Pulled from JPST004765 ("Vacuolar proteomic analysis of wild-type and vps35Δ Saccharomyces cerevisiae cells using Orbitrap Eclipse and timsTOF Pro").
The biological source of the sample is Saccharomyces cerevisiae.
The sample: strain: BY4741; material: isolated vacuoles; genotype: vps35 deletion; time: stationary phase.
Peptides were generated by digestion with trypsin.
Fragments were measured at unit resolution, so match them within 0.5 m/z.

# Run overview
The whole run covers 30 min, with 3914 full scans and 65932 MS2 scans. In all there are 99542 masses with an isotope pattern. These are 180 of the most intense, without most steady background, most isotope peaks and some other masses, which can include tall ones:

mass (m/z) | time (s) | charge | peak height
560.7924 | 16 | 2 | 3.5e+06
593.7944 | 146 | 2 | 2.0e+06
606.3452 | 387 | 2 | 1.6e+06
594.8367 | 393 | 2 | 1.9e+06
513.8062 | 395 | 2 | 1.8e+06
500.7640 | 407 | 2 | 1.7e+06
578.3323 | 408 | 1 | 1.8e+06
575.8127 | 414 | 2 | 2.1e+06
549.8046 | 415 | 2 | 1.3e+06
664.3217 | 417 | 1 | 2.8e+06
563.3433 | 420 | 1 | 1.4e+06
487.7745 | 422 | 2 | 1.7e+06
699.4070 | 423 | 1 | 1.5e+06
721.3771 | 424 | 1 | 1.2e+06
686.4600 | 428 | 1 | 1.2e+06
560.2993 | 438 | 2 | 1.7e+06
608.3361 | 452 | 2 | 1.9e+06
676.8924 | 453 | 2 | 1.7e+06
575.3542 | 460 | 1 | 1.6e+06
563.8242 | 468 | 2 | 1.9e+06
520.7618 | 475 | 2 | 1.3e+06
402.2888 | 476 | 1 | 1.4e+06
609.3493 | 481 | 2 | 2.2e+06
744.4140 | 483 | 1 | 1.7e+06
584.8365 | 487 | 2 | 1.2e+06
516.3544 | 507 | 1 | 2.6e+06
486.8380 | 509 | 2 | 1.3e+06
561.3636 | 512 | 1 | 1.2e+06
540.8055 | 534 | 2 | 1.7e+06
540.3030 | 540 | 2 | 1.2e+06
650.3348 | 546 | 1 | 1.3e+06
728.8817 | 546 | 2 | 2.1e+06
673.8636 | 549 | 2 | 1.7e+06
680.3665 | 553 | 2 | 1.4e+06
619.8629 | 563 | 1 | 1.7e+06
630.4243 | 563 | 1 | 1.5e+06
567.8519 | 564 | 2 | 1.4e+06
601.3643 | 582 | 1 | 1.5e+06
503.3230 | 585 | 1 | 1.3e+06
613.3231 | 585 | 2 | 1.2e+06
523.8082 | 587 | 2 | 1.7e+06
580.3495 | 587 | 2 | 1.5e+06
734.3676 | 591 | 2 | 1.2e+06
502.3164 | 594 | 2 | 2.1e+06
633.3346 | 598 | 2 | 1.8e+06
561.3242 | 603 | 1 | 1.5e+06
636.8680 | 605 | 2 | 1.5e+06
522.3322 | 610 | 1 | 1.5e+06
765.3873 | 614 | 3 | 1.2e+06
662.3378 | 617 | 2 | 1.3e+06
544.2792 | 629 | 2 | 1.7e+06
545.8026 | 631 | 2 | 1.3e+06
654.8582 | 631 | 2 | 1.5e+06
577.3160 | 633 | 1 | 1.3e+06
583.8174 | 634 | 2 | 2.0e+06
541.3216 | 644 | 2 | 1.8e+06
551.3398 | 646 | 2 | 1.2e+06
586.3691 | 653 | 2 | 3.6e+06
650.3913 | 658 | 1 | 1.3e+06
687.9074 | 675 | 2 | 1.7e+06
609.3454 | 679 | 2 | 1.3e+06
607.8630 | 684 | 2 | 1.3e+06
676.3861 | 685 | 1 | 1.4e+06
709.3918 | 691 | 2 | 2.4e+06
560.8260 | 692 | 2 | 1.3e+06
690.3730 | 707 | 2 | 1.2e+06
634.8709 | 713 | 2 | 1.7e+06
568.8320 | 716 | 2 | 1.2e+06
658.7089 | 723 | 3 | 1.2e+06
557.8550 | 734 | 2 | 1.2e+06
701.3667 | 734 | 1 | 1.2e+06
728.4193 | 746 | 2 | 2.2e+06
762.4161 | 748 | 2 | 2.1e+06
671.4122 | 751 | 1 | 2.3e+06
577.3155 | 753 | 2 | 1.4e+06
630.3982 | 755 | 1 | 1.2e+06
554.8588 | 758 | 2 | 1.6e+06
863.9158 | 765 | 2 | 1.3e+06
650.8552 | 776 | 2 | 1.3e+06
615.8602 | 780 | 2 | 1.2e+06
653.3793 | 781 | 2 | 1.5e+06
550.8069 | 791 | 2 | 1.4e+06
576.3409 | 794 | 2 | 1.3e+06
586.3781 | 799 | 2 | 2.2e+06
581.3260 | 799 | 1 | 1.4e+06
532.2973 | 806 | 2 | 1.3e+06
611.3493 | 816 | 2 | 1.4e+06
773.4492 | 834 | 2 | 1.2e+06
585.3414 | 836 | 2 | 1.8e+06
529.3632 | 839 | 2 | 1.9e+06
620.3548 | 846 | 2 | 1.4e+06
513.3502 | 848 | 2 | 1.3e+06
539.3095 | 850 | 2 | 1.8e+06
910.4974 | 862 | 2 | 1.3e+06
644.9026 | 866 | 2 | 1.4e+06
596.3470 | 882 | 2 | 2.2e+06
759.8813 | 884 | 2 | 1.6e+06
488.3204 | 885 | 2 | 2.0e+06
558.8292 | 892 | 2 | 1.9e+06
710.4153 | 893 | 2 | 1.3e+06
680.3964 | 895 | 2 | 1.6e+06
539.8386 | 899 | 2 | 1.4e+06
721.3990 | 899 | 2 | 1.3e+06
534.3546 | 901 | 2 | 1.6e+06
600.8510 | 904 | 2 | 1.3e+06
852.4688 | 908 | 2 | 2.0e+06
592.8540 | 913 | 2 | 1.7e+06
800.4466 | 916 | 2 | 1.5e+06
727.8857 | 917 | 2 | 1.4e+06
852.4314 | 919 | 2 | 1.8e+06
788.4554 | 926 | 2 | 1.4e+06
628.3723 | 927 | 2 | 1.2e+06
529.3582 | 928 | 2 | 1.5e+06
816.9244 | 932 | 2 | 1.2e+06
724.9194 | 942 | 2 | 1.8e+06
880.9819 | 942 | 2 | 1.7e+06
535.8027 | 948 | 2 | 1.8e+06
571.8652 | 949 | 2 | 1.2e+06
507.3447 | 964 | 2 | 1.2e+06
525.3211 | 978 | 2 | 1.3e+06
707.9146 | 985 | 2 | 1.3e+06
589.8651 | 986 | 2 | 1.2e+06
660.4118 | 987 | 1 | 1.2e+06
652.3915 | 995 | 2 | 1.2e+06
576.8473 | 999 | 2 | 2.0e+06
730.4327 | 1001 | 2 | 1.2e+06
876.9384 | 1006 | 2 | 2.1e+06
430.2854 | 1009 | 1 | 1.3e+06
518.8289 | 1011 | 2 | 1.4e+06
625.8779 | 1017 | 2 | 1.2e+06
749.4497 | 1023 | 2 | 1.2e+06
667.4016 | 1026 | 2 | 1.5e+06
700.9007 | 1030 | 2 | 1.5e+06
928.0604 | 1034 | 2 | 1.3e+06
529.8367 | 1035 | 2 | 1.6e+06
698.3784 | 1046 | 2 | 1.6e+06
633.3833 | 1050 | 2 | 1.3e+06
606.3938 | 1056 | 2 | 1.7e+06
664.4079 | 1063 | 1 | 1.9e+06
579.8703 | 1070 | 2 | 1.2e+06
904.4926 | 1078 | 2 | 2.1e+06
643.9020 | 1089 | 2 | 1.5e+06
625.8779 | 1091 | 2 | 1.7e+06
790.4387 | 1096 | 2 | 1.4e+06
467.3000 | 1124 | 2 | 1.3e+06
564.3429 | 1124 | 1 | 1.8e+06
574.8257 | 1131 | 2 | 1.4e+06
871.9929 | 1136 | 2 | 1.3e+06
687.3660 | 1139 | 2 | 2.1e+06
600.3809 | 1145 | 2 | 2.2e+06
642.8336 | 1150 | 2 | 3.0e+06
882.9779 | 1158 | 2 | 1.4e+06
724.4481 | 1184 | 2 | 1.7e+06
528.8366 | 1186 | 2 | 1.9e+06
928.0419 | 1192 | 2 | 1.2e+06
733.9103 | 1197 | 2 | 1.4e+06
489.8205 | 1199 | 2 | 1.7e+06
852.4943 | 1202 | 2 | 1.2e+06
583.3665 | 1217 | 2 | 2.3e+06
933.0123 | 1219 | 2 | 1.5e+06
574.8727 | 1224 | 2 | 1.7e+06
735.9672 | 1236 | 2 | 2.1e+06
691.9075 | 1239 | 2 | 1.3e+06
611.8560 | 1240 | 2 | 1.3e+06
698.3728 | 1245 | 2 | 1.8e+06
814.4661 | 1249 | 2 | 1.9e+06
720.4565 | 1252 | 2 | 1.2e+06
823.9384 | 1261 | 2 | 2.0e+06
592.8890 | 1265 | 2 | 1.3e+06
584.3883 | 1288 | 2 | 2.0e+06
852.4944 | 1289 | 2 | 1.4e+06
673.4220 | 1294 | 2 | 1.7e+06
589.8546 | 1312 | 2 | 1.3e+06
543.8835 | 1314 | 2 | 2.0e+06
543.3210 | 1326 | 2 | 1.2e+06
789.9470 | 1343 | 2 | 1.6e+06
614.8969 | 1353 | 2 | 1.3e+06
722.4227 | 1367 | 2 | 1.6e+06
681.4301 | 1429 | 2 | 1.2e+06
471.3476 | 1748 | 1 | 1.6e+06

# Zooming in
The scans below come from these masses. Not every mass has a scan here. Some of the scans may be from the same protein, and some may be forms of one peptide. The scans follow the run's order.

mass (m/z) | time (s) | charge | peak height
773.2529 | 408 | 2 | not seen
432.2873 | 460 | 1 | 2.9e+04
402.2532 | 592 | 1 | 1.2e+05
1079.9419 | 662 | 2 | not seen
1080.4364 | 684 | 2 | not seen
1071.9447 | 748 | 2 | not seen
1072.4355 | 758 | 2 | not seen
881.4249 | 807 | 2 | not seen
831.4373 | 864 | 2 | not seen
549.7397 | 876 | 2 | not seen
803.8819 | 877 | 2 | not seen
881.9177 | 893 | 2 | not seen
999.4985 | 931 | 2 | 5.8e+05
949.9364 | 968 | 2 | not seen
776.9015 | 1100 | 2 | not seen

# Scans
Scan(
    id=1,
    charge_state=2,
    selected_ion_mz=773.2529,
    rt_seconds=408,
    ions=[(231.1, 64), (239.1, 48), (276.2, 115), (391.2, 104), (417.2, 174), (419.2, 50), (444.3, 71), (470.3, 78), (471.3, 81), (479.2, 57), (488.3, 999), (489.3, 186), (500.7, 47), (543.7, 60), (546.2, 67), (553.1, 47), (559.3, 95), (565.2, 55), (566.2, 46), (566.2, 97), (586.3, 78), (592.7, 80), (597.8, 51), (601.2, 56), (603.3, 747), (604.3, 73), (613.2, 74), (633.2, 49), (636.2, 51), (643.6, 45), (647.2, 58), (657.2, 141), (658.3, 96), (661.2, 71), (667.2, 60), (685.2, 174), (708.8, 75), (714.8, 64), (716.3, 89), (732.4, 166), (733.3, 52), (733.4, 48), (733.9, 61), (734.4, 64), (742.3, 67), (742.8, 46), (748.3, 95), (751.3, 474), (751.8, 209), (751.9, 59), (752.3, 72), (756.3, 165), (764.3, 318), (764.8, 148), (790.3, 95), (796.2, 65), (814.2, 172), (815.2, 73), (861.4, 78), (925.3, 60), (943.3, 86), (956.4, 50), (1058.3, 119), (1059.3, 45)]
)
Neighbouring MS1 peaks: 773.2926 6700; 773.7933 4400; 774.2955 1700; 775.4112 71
Sequence: DDADEDEEDPDTR with an aluminium ion in place of three protons (+23.958 Da); the site is not settled
Reliability: 0.90
Protein: V-type proton ATPase subunit B (VMA2, P16140)
Peak identities:
  276.2 y2
  391.2 y3
  488.3 y4
  603.3 y5
  732.4 y6
  861.4 y7
  500.7 y8²⁺
  565.2 y9²⁺
  231.1 b2
  417.2 b4
  546.2 b5
  685.2 b6
  814.2 b7
  943.3 b8
  1058.3 b9
  470.3 y4-H2O
  471.3 y4-NH3
  586.3 y5-NH3
  667.2 b6-H2O
  796.2 b7-H2O
  925.3 b8-H2O
  657.2 a6
  764.3 precursor-H2O²⁺
  489.3 y4 iso1
  604.3 y5 iso1
  733.3 y6 iso1
  815.2 b7 iso1
  1059.3 b9 iso1

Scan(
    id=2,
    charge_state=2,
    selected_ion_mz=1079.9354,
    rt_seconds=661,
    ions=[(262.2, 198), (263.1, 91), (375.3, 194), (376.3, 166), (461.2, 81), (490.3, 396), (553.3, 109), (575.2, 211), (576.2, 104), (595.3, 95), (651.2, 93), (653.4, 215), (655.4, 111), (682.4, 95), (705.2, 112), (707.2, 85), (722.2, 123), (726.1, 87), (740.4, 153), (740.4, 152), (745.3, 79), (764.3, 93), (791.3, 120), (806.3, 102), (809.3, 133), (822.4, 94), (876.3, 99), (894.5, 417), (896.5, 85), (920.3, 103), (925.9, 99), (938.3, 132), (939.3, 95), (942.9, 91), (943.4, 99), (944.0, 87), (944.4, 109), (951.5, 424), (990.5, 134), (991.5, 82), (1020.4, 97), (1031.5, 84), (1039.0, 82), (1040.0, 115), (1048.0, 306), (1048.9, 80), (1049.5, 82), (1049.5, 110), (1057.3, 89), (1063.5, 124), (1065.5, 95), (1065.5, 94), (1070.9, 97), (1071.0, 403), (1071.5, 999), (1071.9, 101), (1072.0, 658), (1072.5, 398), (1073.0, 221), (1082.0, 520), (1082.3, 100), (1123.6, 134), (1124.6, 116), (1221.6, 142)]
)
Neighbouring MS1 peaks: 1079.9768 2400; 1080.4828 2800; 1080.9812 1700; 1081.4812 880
Sequence: C(+57.02)NGQDM(+15.99)SEVGNGPGSYDISR
Reliability: 0.99
Protein: Iron transporter FTH1 (FTH1, P38310)
Peak identities:
  262.2 y2
  375.3 y3
  490.3 y4
  653.4 y5
  740.4 y6
  894.5 y8
  951.5 y9
  1065.5 y10
  1221.6 y12
  942.9 y18²⁺
  575.2 b5
  722.2 b6
  809.3 b7
  938.3 b8
  705.2 b6-NH3
  791.3 b7-H2O
  920.3 b8-H2O
  1020.4 b9-NH3
  1071.0 precursor-H2O²⁺
  576.2 b5 iso1
  939.3 b8 iso1

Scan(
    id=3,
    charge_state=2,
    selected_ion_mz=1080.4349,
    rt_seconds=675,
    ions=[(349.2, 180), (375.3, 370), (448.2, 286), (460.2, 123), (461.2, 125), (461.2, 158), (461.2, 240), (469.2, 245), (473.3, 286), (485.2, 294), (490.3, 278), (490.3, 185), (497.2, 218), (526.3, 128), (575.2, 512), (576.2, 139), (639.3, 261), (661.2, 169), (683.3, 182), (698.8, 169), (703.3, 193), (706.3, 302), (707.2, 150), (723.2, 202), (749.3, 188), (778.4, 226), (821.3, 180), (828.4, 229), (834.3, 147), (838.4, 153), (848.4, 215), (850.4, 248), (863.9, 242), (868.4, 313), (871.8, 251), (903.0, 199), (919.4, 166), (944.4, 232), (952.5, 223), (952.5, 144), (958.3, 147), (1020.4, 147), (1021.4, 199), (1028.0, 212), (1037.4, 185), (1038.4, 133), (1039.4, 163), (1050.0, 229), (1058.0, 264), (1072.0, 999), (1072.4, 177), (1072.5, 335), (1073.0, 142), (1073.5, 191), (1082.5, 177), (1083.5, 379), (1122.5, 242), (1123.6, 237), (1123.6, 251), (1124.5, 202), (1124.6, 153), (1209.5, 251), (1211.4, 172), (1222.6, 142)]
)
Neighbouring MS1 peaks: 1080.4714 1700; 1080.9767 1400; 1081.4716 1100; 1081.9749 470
Sequence: unknown

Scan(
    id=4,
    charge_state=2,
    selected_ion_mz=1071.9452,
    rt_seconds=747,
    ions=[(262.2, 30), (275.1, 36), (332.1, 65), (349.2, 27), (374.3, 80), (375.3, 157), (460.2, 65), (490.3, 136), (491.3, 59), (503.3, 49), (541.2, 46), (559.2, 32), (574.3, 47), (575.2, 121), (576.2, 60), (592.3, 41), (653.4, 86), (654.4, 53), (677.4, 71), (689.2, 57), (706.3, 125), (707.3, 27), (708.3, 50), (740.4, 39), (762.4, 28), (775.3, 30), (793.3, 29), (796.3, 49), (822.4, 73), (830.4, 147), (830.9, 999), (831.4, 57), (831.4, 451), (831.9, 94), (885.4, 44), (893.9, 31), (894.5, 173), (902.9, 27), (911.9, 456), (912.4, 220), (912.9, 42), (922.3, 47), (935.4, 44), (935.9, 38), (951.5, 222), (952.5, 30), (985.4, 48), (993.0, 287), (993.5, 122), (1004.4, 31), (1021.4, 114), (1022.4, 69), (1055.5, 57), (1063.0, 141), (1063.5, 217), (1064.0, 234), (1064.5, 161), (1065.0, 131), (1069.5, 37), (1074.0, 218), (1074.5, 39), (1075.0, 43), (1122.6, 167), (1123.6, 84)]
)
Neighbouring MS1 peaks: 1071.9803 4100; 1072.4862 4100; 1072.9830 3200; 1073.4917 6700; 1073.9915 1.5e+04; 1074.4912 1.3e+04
Relative to scan 2, the neutral mass is about 15.98 Da lighter. The peaks in common include scan 2's b5, y2, y3, y4, y5, y6, y8 and y9. Moved by the same mass: scan 2's b6 to 706.3, b7 to 793.3, b8 to 922.3.
Sequence: C(+57.02)NGQDMSEVGNGPGSYDISR
Reliability: 0.99
Protein: Iron transporter FTH1 (FTH1, P38310)
Peak identities:
  262.2 y2
  375.3 y3
  490.3 y4
  653.4 y5
  740.4 y6
  894.5 y8
  951.5 y9
  1122.6 y11
  275.1 b2
  332.1 b3
  460.2 b4
  575.2 b5
  706.3 b6
  793.3 b7
  922.3 b8
  1021.4 b9
  689.2 b6-NH3
  775.3 b7-H2O
  1004.4 b9-NH3
  993.5 a9
  1063.0 precursor-H2O²⁺
  491.3 y4 iso1
  576.2 b5 iso1
  707.3 b6 iso1
  952.5 y9 iso1
  1022.4 b9 iso1
  1123.6 y11 iso1

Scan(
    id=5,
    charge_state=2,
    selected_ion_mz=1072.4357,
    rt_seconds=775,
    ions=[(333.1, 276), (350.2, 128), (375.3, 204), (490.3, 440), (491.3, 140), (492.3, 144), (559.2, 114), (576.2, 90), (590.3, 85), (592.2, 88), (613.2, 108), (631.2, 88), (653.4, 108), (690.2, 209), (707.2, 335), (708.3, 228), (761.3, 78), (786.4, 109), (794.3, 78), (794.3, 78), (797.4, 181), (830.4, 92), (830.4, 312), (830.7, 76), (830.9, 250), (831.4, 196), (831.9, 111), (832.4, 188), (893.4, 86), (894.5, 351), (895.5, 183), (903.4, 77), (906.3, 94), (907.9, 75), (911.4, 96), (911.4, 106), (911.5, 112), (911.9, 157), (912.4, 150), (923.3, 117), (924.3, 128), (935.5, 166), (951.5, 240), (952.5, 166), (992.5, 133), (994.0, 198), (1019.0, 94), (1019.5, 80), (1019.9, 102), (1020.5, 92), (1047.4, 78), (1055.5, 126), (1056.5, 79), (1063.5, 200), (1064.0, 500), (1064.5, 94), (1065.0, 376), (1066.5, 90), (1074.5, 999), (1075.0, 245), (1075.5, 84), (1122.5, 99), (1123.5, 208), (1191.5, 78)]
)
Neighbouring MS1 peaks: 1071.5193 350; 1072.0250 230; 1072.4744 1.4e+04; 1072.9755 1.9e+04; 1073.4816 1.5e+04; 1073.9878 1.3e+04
Compared with scan 4, the neutral mass is about 0.98 Da heavier. The peaks in common include that scan's y3, y4, y5, y8, y9 and y11.
Sequence: C(+57.02)N(+0.98)GQDMSEVGNGPGSYDISR
Reliability: 0.75
Alternative assignments: C(+57.02)NGQ(+0.98)DMSEVGNGPGSYDISR (0.10)
Localization is not certain.
Protein: Iron transporter FTH1 (FTH1, P38310)
Peak identities for the first candidate:
  375.3 y3
  490.3 y4
  653.4 y5
  797.4 y7
  894.5 y8
  951.5 y9
  1122.5 y11
  992.5 y19²⁺
  333.1 b3
  576.2 b5
  707.2 b6
  794.3 b7
  923.3 b8
  1047.4 y10-H2O
  559.2 b5-NH3
  690.2 b6-NH3
  906.3 b8-NH3
  1063.5 precursor-H2O²⁺
  491.3 y4 iso1
  895.5 y8 iso1
  952.5 y9 iso1

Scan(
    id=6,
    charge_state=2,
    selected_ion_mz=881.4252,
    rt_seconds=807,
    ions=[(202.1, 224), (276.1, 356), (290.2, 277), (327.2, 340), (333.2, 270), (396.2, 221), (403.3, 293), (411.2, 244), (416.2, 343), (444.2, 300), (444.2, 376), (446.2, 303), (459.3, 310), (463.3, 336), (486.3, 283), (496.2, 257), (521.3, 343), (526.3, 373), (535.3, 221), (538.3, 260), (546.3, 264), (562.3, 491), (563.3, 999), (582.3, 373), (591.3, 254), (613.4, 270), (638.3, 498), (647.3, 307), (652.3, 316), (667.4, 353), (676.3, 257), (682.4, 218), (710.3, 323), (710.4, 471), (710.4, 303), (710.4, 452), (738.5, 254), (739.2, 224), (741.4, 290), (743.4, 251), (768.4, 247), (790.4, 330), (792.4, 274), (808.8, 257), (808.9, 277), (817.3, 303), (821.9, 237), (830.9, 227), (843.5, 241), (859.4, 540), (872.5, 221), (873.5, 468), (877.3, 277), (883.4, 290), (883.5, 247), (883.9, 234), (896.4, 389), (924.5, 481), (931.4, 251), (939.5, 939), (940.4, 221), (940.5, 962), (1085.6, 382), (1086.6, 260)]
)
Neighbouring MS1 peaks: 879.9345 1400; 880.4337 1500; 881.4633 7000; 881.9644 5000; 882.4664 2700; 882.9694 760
Sequence: FEK(+57.02)TFITQGAYEDR
Reliability: 0.75
Protein: V-type proton ATPase subunit B (VMA2, P16140), if the peptide is right
Peak identities:
  290.2 y2
  582.3 y4
  939.5 y8
  743.4 y12²⁺
  563.3 b4
  924.5 b7
  444.2 b3-H2O
  546.3 b4-NH3
  535.3 a4
  682.4 a5
  710.3 y6 or b5
  872.5 precursor-H2O²⁺
  940.4 y8 iso1

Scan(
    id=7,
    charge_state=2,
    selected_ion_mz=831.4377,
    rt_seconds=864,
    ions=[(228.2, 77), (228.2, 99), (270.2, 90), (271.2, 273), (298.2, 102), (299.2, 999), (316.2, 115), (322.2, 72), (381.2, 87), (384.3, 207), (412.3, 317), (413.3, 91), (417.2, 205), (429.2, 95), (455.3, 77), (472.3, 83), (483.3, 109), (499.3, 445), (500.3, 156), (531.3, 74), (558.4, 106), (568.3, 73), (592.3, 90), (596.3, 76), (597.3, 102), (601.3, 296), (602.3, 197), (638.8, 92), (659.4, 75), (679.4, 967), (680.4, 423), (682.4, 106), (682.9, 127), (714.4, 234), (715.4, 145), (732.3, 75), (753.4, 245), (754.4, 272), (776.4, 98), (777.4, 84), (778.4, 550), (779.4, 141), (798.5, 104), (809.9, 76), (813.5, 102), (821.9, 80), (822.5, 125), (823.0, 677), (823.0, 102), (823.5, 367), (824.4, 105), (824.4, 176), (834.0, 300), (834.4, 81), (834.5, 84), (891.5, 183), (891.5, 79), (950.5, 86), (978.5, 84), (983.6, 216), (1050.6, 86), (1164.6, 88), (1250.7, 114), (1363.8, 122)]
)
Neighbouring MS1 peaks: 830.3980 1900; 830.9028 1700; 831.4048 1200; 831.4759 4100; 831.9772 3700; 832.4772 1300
Sequence: GGAIISNTGLVSQDTTK
Reliability: 0.99
Protein: Alcohol O-acetyltransferase 2 (ATF2, P53296)
Peak identities:
  592.3 y5
  679.4 y6
  778.4 y7
  891.5 y8
  1250.7 y12
  1363.8 y13
  682.4 y13²⁺
  299.2 b4
  412.3 b5
  499.3 b6
  714.4 b8
  983.6 b11
  596.3 b7-NH3
  753.4 b9-H2O
  754.4 b9-NH3
  271.2 a4
  384.3 a5
  822.5 precursor-H2O²⁺
  413.3 b5 iso1
  500.3 b6 iso1
  680.4 y6 iso1
  779.4 y7 iso1

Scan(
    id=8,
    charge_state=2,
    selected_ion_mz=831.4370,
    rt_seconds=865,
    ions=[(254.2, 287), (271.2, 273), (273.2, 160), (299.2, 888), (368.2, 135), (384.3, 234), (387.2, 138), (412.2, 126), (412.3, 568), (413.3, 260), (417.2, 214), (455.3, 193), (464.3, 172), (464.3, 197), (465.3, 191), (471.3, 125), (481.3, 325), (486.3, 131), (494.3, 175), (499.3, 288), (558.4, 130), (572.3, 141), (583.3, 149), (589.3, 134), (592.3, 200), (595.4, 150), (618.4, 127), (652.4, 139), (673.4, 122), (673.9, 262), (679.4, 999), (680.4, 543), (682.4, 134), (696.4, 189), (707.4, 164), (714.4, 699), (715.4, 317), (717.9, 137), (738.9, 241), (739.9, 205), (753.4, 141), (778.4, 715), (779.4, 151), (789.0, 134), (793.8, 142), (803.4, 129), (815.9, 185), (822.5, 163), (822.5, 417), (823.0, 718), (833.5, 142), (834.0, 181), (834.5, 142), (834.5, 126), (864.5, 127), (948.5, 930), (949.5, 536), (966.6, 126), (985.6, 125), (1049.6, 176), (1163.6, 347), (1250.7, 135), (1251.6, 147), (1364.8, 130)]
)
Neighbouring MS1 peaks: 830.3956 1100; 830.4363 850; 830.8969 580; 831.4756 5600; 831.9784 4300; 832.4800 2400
Same precursor as scan 7 and at about the same time. Recurring here: scan 7's b5, b6, b8, y5, y6, y7, y12 and y13²⁺.
Sequence: GGAIISNTGLVSQDTTK
Reliability: 0.99
Protein: Alcohol O-acetyltransferase 2 (ATF2, P53296)
Peak identities:
  464.3 y4
  592.3 y5
  679.4 y6
  778.4 y7
  948.5 y9
  1049.6 y10
  1163.6 y11
  1250.7 y12
  682.4 y13²⁺
  738.9 y14²⁺
  299.2 b4
  412.3 b5
  499.3 b6
  714.4 b8
  481.3 b6-H2O
  595.4 b7-H2O
  696.4 b8-H2O
  753.4 b9-H2O
  966.6 b11-NH3
  271.2 a4
  384.3 a5
  471.3 a6
  822.5 precursor-H2O²⁺
  680.4 y6 iso1
  715.4 b8 iso1
  779.4 y7 iso1
  949.5 y9 iso1

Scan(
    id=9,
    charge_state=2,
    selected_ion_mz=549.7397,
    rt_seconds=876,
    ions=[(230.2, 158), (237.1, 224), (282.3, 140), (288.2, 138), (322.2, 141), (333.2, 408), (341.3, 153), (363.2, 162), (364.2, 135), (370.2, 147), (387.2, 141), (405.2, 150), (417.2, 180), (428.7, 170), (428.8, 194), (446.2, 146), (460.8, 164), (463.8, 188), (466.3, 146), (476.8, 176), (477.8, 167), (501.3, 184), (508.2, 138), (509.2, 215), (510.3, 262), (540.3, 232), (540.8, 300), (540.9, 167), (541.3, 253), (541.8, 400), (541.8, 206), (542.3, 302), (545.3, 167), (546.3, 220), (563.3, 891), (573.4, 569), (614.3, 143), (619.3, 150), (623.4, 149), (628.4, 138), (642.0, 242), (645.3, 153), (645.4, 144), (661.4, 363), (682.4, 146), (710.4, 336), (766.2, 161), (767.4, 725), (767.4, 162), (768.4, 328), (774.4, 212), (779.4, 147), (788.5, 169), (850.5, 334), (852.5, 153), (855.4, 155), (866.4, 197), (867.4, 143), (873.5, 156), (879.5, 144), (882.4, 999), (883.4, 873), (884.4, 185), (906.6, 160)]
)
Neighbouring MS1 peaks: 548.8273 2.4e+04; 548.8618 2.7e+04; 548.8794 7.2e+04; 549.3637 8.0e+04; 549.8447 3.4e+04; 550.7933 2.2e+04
Sequence: DTDGFETWK
Reliability: 0.95
Protein: Alcohol O-acetyltransferase 2 (ATF2, P53296)
Peak identities:
  333.2 y2
  563.3 y4
  282.3 y4²⁺
  710.4 y5
  767.4 y6
  882.4 y7
  766.2 b7
  417.2 y3-NH3
  545.3 y4-H2O
  546.3 y4-NH3
  540.8 precursor-H2O²⁺

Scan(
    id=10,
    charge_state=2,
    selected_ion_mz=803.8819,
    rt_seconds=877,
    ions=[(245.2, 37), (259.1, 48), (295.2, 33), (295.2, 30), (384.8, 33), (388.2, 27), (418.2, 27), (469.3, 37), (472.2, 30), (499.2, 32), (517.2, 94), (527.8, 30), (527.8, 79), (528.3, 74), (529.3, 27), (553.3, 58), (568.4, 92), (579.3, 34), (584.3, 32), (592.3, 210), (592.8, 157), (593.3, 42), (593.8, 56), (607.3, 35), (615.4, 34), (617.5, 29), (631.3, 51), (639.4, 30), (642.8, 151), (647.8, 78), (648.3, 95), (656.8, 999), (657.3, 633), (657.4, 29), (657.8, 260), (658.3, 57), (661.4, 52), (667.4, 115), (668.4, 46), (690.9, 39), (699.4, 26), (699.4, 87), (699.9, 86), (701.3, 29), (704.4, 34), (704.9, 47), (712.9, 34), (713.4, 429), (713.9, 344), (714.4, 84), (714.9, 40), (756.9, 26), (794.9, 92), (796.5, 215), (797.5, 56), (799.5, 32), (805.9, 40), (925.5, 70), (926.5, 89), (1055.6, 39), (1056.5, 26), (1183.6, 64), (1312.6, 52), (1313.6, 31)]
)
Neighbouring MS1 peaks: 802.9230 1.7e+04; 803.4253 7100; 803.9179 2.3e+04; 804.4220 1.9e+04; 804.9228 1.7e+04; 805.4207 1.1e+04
Sequence: SRPLNVEEEEEIY
Reliability: 0.99
Protein: Iron transporter FTH1 (FTH1, P38310)
Peak identities:
  295.2 y2
  553.3 y4
  568.4 b5
  667.4 b6
  796.5 b7
  925.5 b8
  1183.6 b10
  592.3 b10²⁺
  1312.6 b11
  656.8 b11²⁺
  713.4 b12²⁺
  639.4 a6
  794.9 precursor-H2O²⁺
  668.4 b6 iso1
  797.5 b7 iso1
  1313.6 b11 iso1

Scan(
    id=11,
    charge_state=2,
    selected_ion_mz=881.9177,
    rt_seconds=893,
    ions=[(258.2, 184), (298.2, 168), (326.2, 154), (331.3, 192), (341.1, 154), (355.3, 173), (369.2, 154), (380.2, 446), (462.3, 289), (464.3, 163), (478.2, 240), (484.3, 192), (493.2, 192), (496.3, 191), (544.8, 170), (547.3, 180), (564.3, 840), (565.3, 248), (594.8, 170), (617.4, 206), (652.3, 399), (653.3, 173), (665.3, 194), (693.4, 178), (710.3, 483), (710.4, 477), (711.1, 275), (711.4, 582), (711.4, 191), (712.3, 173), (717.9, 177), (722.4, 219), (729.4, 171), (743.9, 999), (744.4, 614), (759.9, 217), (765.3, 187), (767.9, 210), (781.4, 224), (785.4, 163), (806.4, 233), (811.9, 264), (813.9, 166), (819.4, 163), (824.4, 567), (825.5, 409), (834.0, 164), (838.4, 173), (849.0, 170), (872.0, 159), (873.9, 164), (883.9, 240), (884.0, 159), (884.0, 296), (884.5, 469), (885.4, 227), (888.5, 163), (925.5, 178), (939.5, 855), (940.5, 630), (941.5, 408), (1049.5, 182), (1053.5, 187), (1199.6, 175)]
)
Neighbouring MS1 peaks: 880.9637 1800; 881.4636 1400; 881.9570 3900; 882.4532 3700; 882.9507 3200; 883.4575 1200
Sequence: FEK(+58.01)TFITQGAYEDR
Reliability: 0.75
Protein: V-type proton ATPase subunit B (VMA2, P16140), if the peptide is right
Peak identities:
  653.3 y5
  710.3 y6
  838.4 y7
  939.5 y8
  1199.6 y10
  743.9 y12²⁺
  564.3 b4
  711.4 b5
  824.4 b6
  925.5 b7
  1053.5 b8
  547.3 b4-NH3
  806.4 b6-H2O
  693.4 b5-H2O or y6-NH3
  940.5 y8 iso1

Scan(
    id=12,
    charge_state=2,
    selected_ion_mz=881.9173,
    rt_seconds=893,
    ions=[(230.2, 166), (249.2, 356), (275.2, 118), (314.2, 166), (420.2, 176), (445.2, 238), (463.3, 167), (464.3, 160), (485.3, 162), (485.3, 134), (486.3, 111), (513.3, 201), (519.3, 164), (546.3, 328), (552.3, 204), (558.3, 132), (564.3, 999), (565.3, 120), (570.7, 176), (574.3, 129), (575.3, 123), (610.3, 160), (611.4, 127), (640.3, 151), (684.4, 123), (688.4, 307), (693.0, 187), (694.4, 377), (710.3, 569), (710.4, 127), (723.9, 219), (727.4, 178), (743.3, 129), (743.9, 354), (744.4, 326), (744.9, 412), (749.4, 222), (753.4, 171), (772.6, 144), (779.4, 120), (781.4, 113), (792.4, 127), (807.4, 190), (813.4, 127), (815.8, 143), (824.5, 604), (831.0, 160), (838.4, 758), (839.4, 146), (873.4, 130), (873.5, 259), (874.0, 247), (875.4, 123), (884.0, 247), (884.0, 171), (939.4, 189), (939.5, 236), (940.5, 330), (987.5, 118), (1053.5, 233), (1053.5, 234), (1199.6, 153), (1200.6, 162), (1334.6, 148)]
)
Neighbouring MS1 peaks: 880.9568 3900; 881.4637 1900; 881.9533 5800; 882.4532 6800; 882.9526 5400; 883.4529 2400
Sequence: FEK(+58.01)TFITQGAYEDR
Reliability: 0.40
Protein: V-type proton ATPase subunit B (VMA2, P16140), if the peptide is right
Peak identities:
  710.3 y6
  838.4 y7
  939.5 y8
  1199.6 y10
  743.9 y12²⁺
  463.3 b3
  564.3 b4
  824.5 b6
  1053.5 b8
  445.2 b3-H2O
  546.3 b4-H2O
  694.4 b5-NH3
  807.4 b6-NH3
  249.2 a2
  839.4 y7 iso1

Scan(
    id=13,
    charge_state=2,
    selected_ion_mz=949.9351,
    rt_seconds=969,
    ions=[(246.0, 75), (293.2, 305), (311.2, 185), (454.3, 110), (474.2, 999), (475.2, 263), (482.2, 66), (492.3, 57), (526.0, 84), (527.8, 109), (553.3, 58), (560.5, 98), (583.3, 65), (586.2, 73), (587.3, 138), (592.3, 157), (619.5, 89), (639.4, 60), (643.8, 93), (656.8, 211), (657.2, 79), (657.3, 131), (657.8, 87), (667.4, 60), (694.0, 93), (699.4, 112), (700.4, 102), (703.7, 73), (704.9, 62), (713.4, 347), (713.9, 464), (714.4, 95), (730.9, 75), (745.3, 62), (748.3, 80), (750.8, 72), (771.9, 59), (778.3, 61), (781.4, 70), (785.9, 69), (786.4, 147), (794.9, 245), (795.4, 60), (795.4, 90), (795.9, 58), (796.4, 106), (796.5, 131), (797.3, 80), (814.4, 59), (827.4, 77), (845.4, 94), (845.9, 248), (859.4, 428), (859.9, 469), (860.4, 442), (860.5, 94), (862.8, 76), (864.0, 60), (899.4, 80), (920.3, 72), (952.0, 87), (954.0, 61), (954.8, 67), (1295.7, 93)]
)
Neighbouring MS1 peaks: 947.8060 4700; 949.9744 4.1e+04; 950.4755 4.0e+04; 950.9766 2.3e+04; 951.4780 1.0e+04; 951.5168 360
Against scan 10, the neutral mass is about 292.11 Da heavier. The peaks in common include that scan's b6, b7, b10²⁺, b11²⁺ and b12²⁺. Shifted by that mass: that scan's y2 to 587.3 (y4 here), y4 to 845.4 (y6 here).
Sequence: SRPLNVEEEEEIYEY
Reliability: 0.99
Protein: Iron transporter FTH1 (FTH1, P38310)
Peak identities:
  311.2 y2
  474.2 y3
  587.3 y4
  845.4 y6
  454.3 b4
  667.4 b6
  796.5 b7
  527.8 b9²⁺
  592.3 b10²⁺
  656.8 b11²⁺
  713.4 b12²⁺
  794.9 b13²⁺
  859.4 b14²⁺
  293.2 y2-H2O
  827.4 y6-H2O
  778.3 b7-H2O
  1295.7 b11-NH3
  639.4 a6
  475.2 y3 iso1
  797.3 b7 iso1

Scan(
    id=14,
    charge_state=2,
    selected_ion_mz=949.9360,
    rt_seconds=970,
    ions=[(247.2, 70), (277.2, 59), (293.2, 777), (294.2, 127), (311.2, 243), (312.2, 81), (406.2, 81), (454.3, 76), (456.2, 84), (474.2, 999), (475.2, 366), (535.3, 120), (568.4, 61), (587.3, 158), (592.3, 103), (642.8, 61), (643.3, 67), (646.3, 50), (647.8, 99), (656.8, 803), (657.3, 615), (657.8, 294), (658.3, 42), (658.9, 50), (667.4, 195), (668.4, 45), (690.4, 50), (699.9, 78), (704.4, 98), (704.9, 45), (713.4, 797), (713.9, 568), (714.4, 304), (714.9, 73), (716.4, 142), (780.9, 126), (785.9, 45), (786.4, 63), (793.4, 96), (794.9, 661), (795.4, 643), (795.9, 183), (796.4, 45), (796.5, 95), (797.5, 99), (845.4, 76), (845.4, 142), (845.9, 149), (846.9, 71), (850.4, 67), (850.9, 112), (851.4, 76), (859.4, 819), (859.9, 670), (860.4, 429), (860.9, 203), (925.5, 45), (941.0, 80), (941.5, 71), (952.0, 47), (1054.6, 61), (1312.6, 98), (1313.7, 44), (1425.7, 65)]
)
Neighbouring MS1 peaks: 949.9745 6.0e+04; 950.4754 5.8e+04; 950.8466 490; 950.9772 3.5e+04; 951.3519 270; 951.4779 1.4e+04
Same precursor as scan 13 and at about the same time. Recurring here: that scan's b11²⁺, b12²⁺, b13²⁺, b14²⁺, y2, y3, y4 and y6.
Sequence: SRPLNVEEEEEIYEY
Reliability: 0.99
Protein: Iron transporter FTH1 (FTH1, P38310)
Peak identities:
  311.2 y2
  474.2 y3
  587.3 y4
  716.4 y5
  845.4 y6
  454.3 b4
  568.4 b5
  667.4 b6
  796.4 b7
  925.5 b8
  1054.6 b9
  592.3 b10²⁺
  1312.6 b11
  656.8 b11²⁺
  1425.7 b12
  713.4 b12²⁺
  794.9 b13²⁺
  859.4 b14²⁺
  293.2 y2-H2O
  456.2 y3-H2O
  941.0 precursor-H2O²⁺
  475.2 y3 iso1
  668.4 b6 iso1

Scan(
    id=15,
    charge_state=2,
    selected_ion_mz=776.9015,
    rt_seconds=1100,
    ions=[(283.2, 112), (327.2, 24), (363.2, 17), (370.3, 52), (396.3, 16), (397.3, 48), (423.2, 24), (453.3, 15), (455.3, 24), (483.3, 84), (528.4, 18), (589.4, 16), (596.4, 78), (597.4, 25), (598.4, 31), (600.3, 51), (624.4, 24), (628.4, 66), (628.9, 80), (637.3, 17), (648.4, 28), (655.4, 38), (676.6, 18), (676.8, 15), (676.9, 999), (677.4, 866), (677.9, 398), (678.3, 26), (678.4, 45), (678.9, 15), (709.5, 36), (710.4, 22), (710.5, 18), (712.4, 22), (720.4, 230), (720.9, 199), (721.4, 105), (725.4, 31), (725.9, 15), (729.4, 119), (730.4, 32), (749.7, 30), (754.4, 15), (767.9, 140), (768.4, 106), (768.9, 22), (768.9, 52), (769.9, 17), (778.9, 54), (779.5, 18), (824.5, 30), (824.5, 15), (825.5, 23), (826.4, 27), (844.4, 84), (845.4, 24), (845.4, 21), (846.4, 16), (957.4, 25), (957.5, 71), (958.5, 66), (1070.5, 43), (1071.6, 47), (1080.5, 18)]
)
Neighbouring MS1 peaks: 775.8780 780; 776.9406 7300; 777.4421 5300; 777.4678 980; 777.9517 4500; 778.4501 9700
Sequence: ISPK(+57.02)ILDEFYDR
Reliability: 0.90
Protein: V-type proton ATPase subunit B (VMA2, P16140)
Peak identities:
  600.3 y4
  729.4 y5
  844.4 y6
  957.5 y7
  1070.5 y8
  628.4 y9²⁺
  676.9 y10²⁺
  720.4 y11²⁺
  483.3 b4
  596.4 b5
  709.5 b6
  824.5 b7
  826.4 y6-H2O
  455.3 a4
  767.9 precursor-H2O²⁺
  597.4 b5 iso1
  710.4 b6 iso1
  730.4 y5 iso1
  845.4 y6 iso1

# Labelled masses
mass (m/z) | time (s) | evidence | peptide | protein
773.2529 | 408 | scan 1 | DDADEDEEDPDTR plus an aluminium ion in place of three protons (+23.958 Da), site not determined | VMA2
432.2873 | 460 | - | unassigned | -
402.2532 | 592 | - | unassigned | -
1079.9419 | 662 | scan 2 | C(+57.02)NGQDM(+15.99)SEVGNGPGSYDISR | FTH1
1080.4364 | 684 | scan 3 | unassigned | -
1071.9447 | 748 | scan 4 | C(+57.02)NGQDMSEVGNGPGSYDISR | FTH1
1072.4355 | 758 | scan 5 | C(+57.02)N(+0.98)GQDMSEVGNGPGSYDISR (site uncertain) | FTH1
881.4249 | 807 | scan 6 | FEK(+57.02)TFITQGAYEDR (uncertain) | VMA2, if the peptide is right
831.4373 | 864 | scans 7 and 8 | GGAIISNTGLVSQDTTK | ATF2
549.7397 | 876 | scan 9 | DTDGFETWK | ATF2
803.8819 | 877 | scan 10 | SRPLNVEEEEEIY | FTH1
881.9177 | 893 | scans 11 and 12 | FEK(+58.01)TFITQGAYEDR (uncertain) | VMA2, if the peptide is right
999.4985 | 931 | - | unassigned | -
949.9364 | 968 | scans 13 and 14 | SRPLNVEEEEEIYEY | FTH1
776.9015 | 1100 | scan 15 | ISPK(+57.02)ILDEFYDR | VMA2

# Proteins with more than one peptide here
- Scans 1 and 15: 2 peptides of V-type proton ATPase subunit B (VMA2, P16140). These scans cover residues 476-487 and 490-502 of its 517 residues. Scans 6, 11 and 12 may belong here too.
- Scans 2, 4, 5, 10, 13 and 14: 3 peptides of Iron transporter FTH1 (FTH1, P38310). These scans cover residues 91-105 and 325-344 of its 465 residues.
- Scans 7, 8 and 9: 2 peptides of Alcohol O-acetyltransferase 2 (ATF2, P53296). These scans cover residues 173-181 and 453-469 of its 535 residues.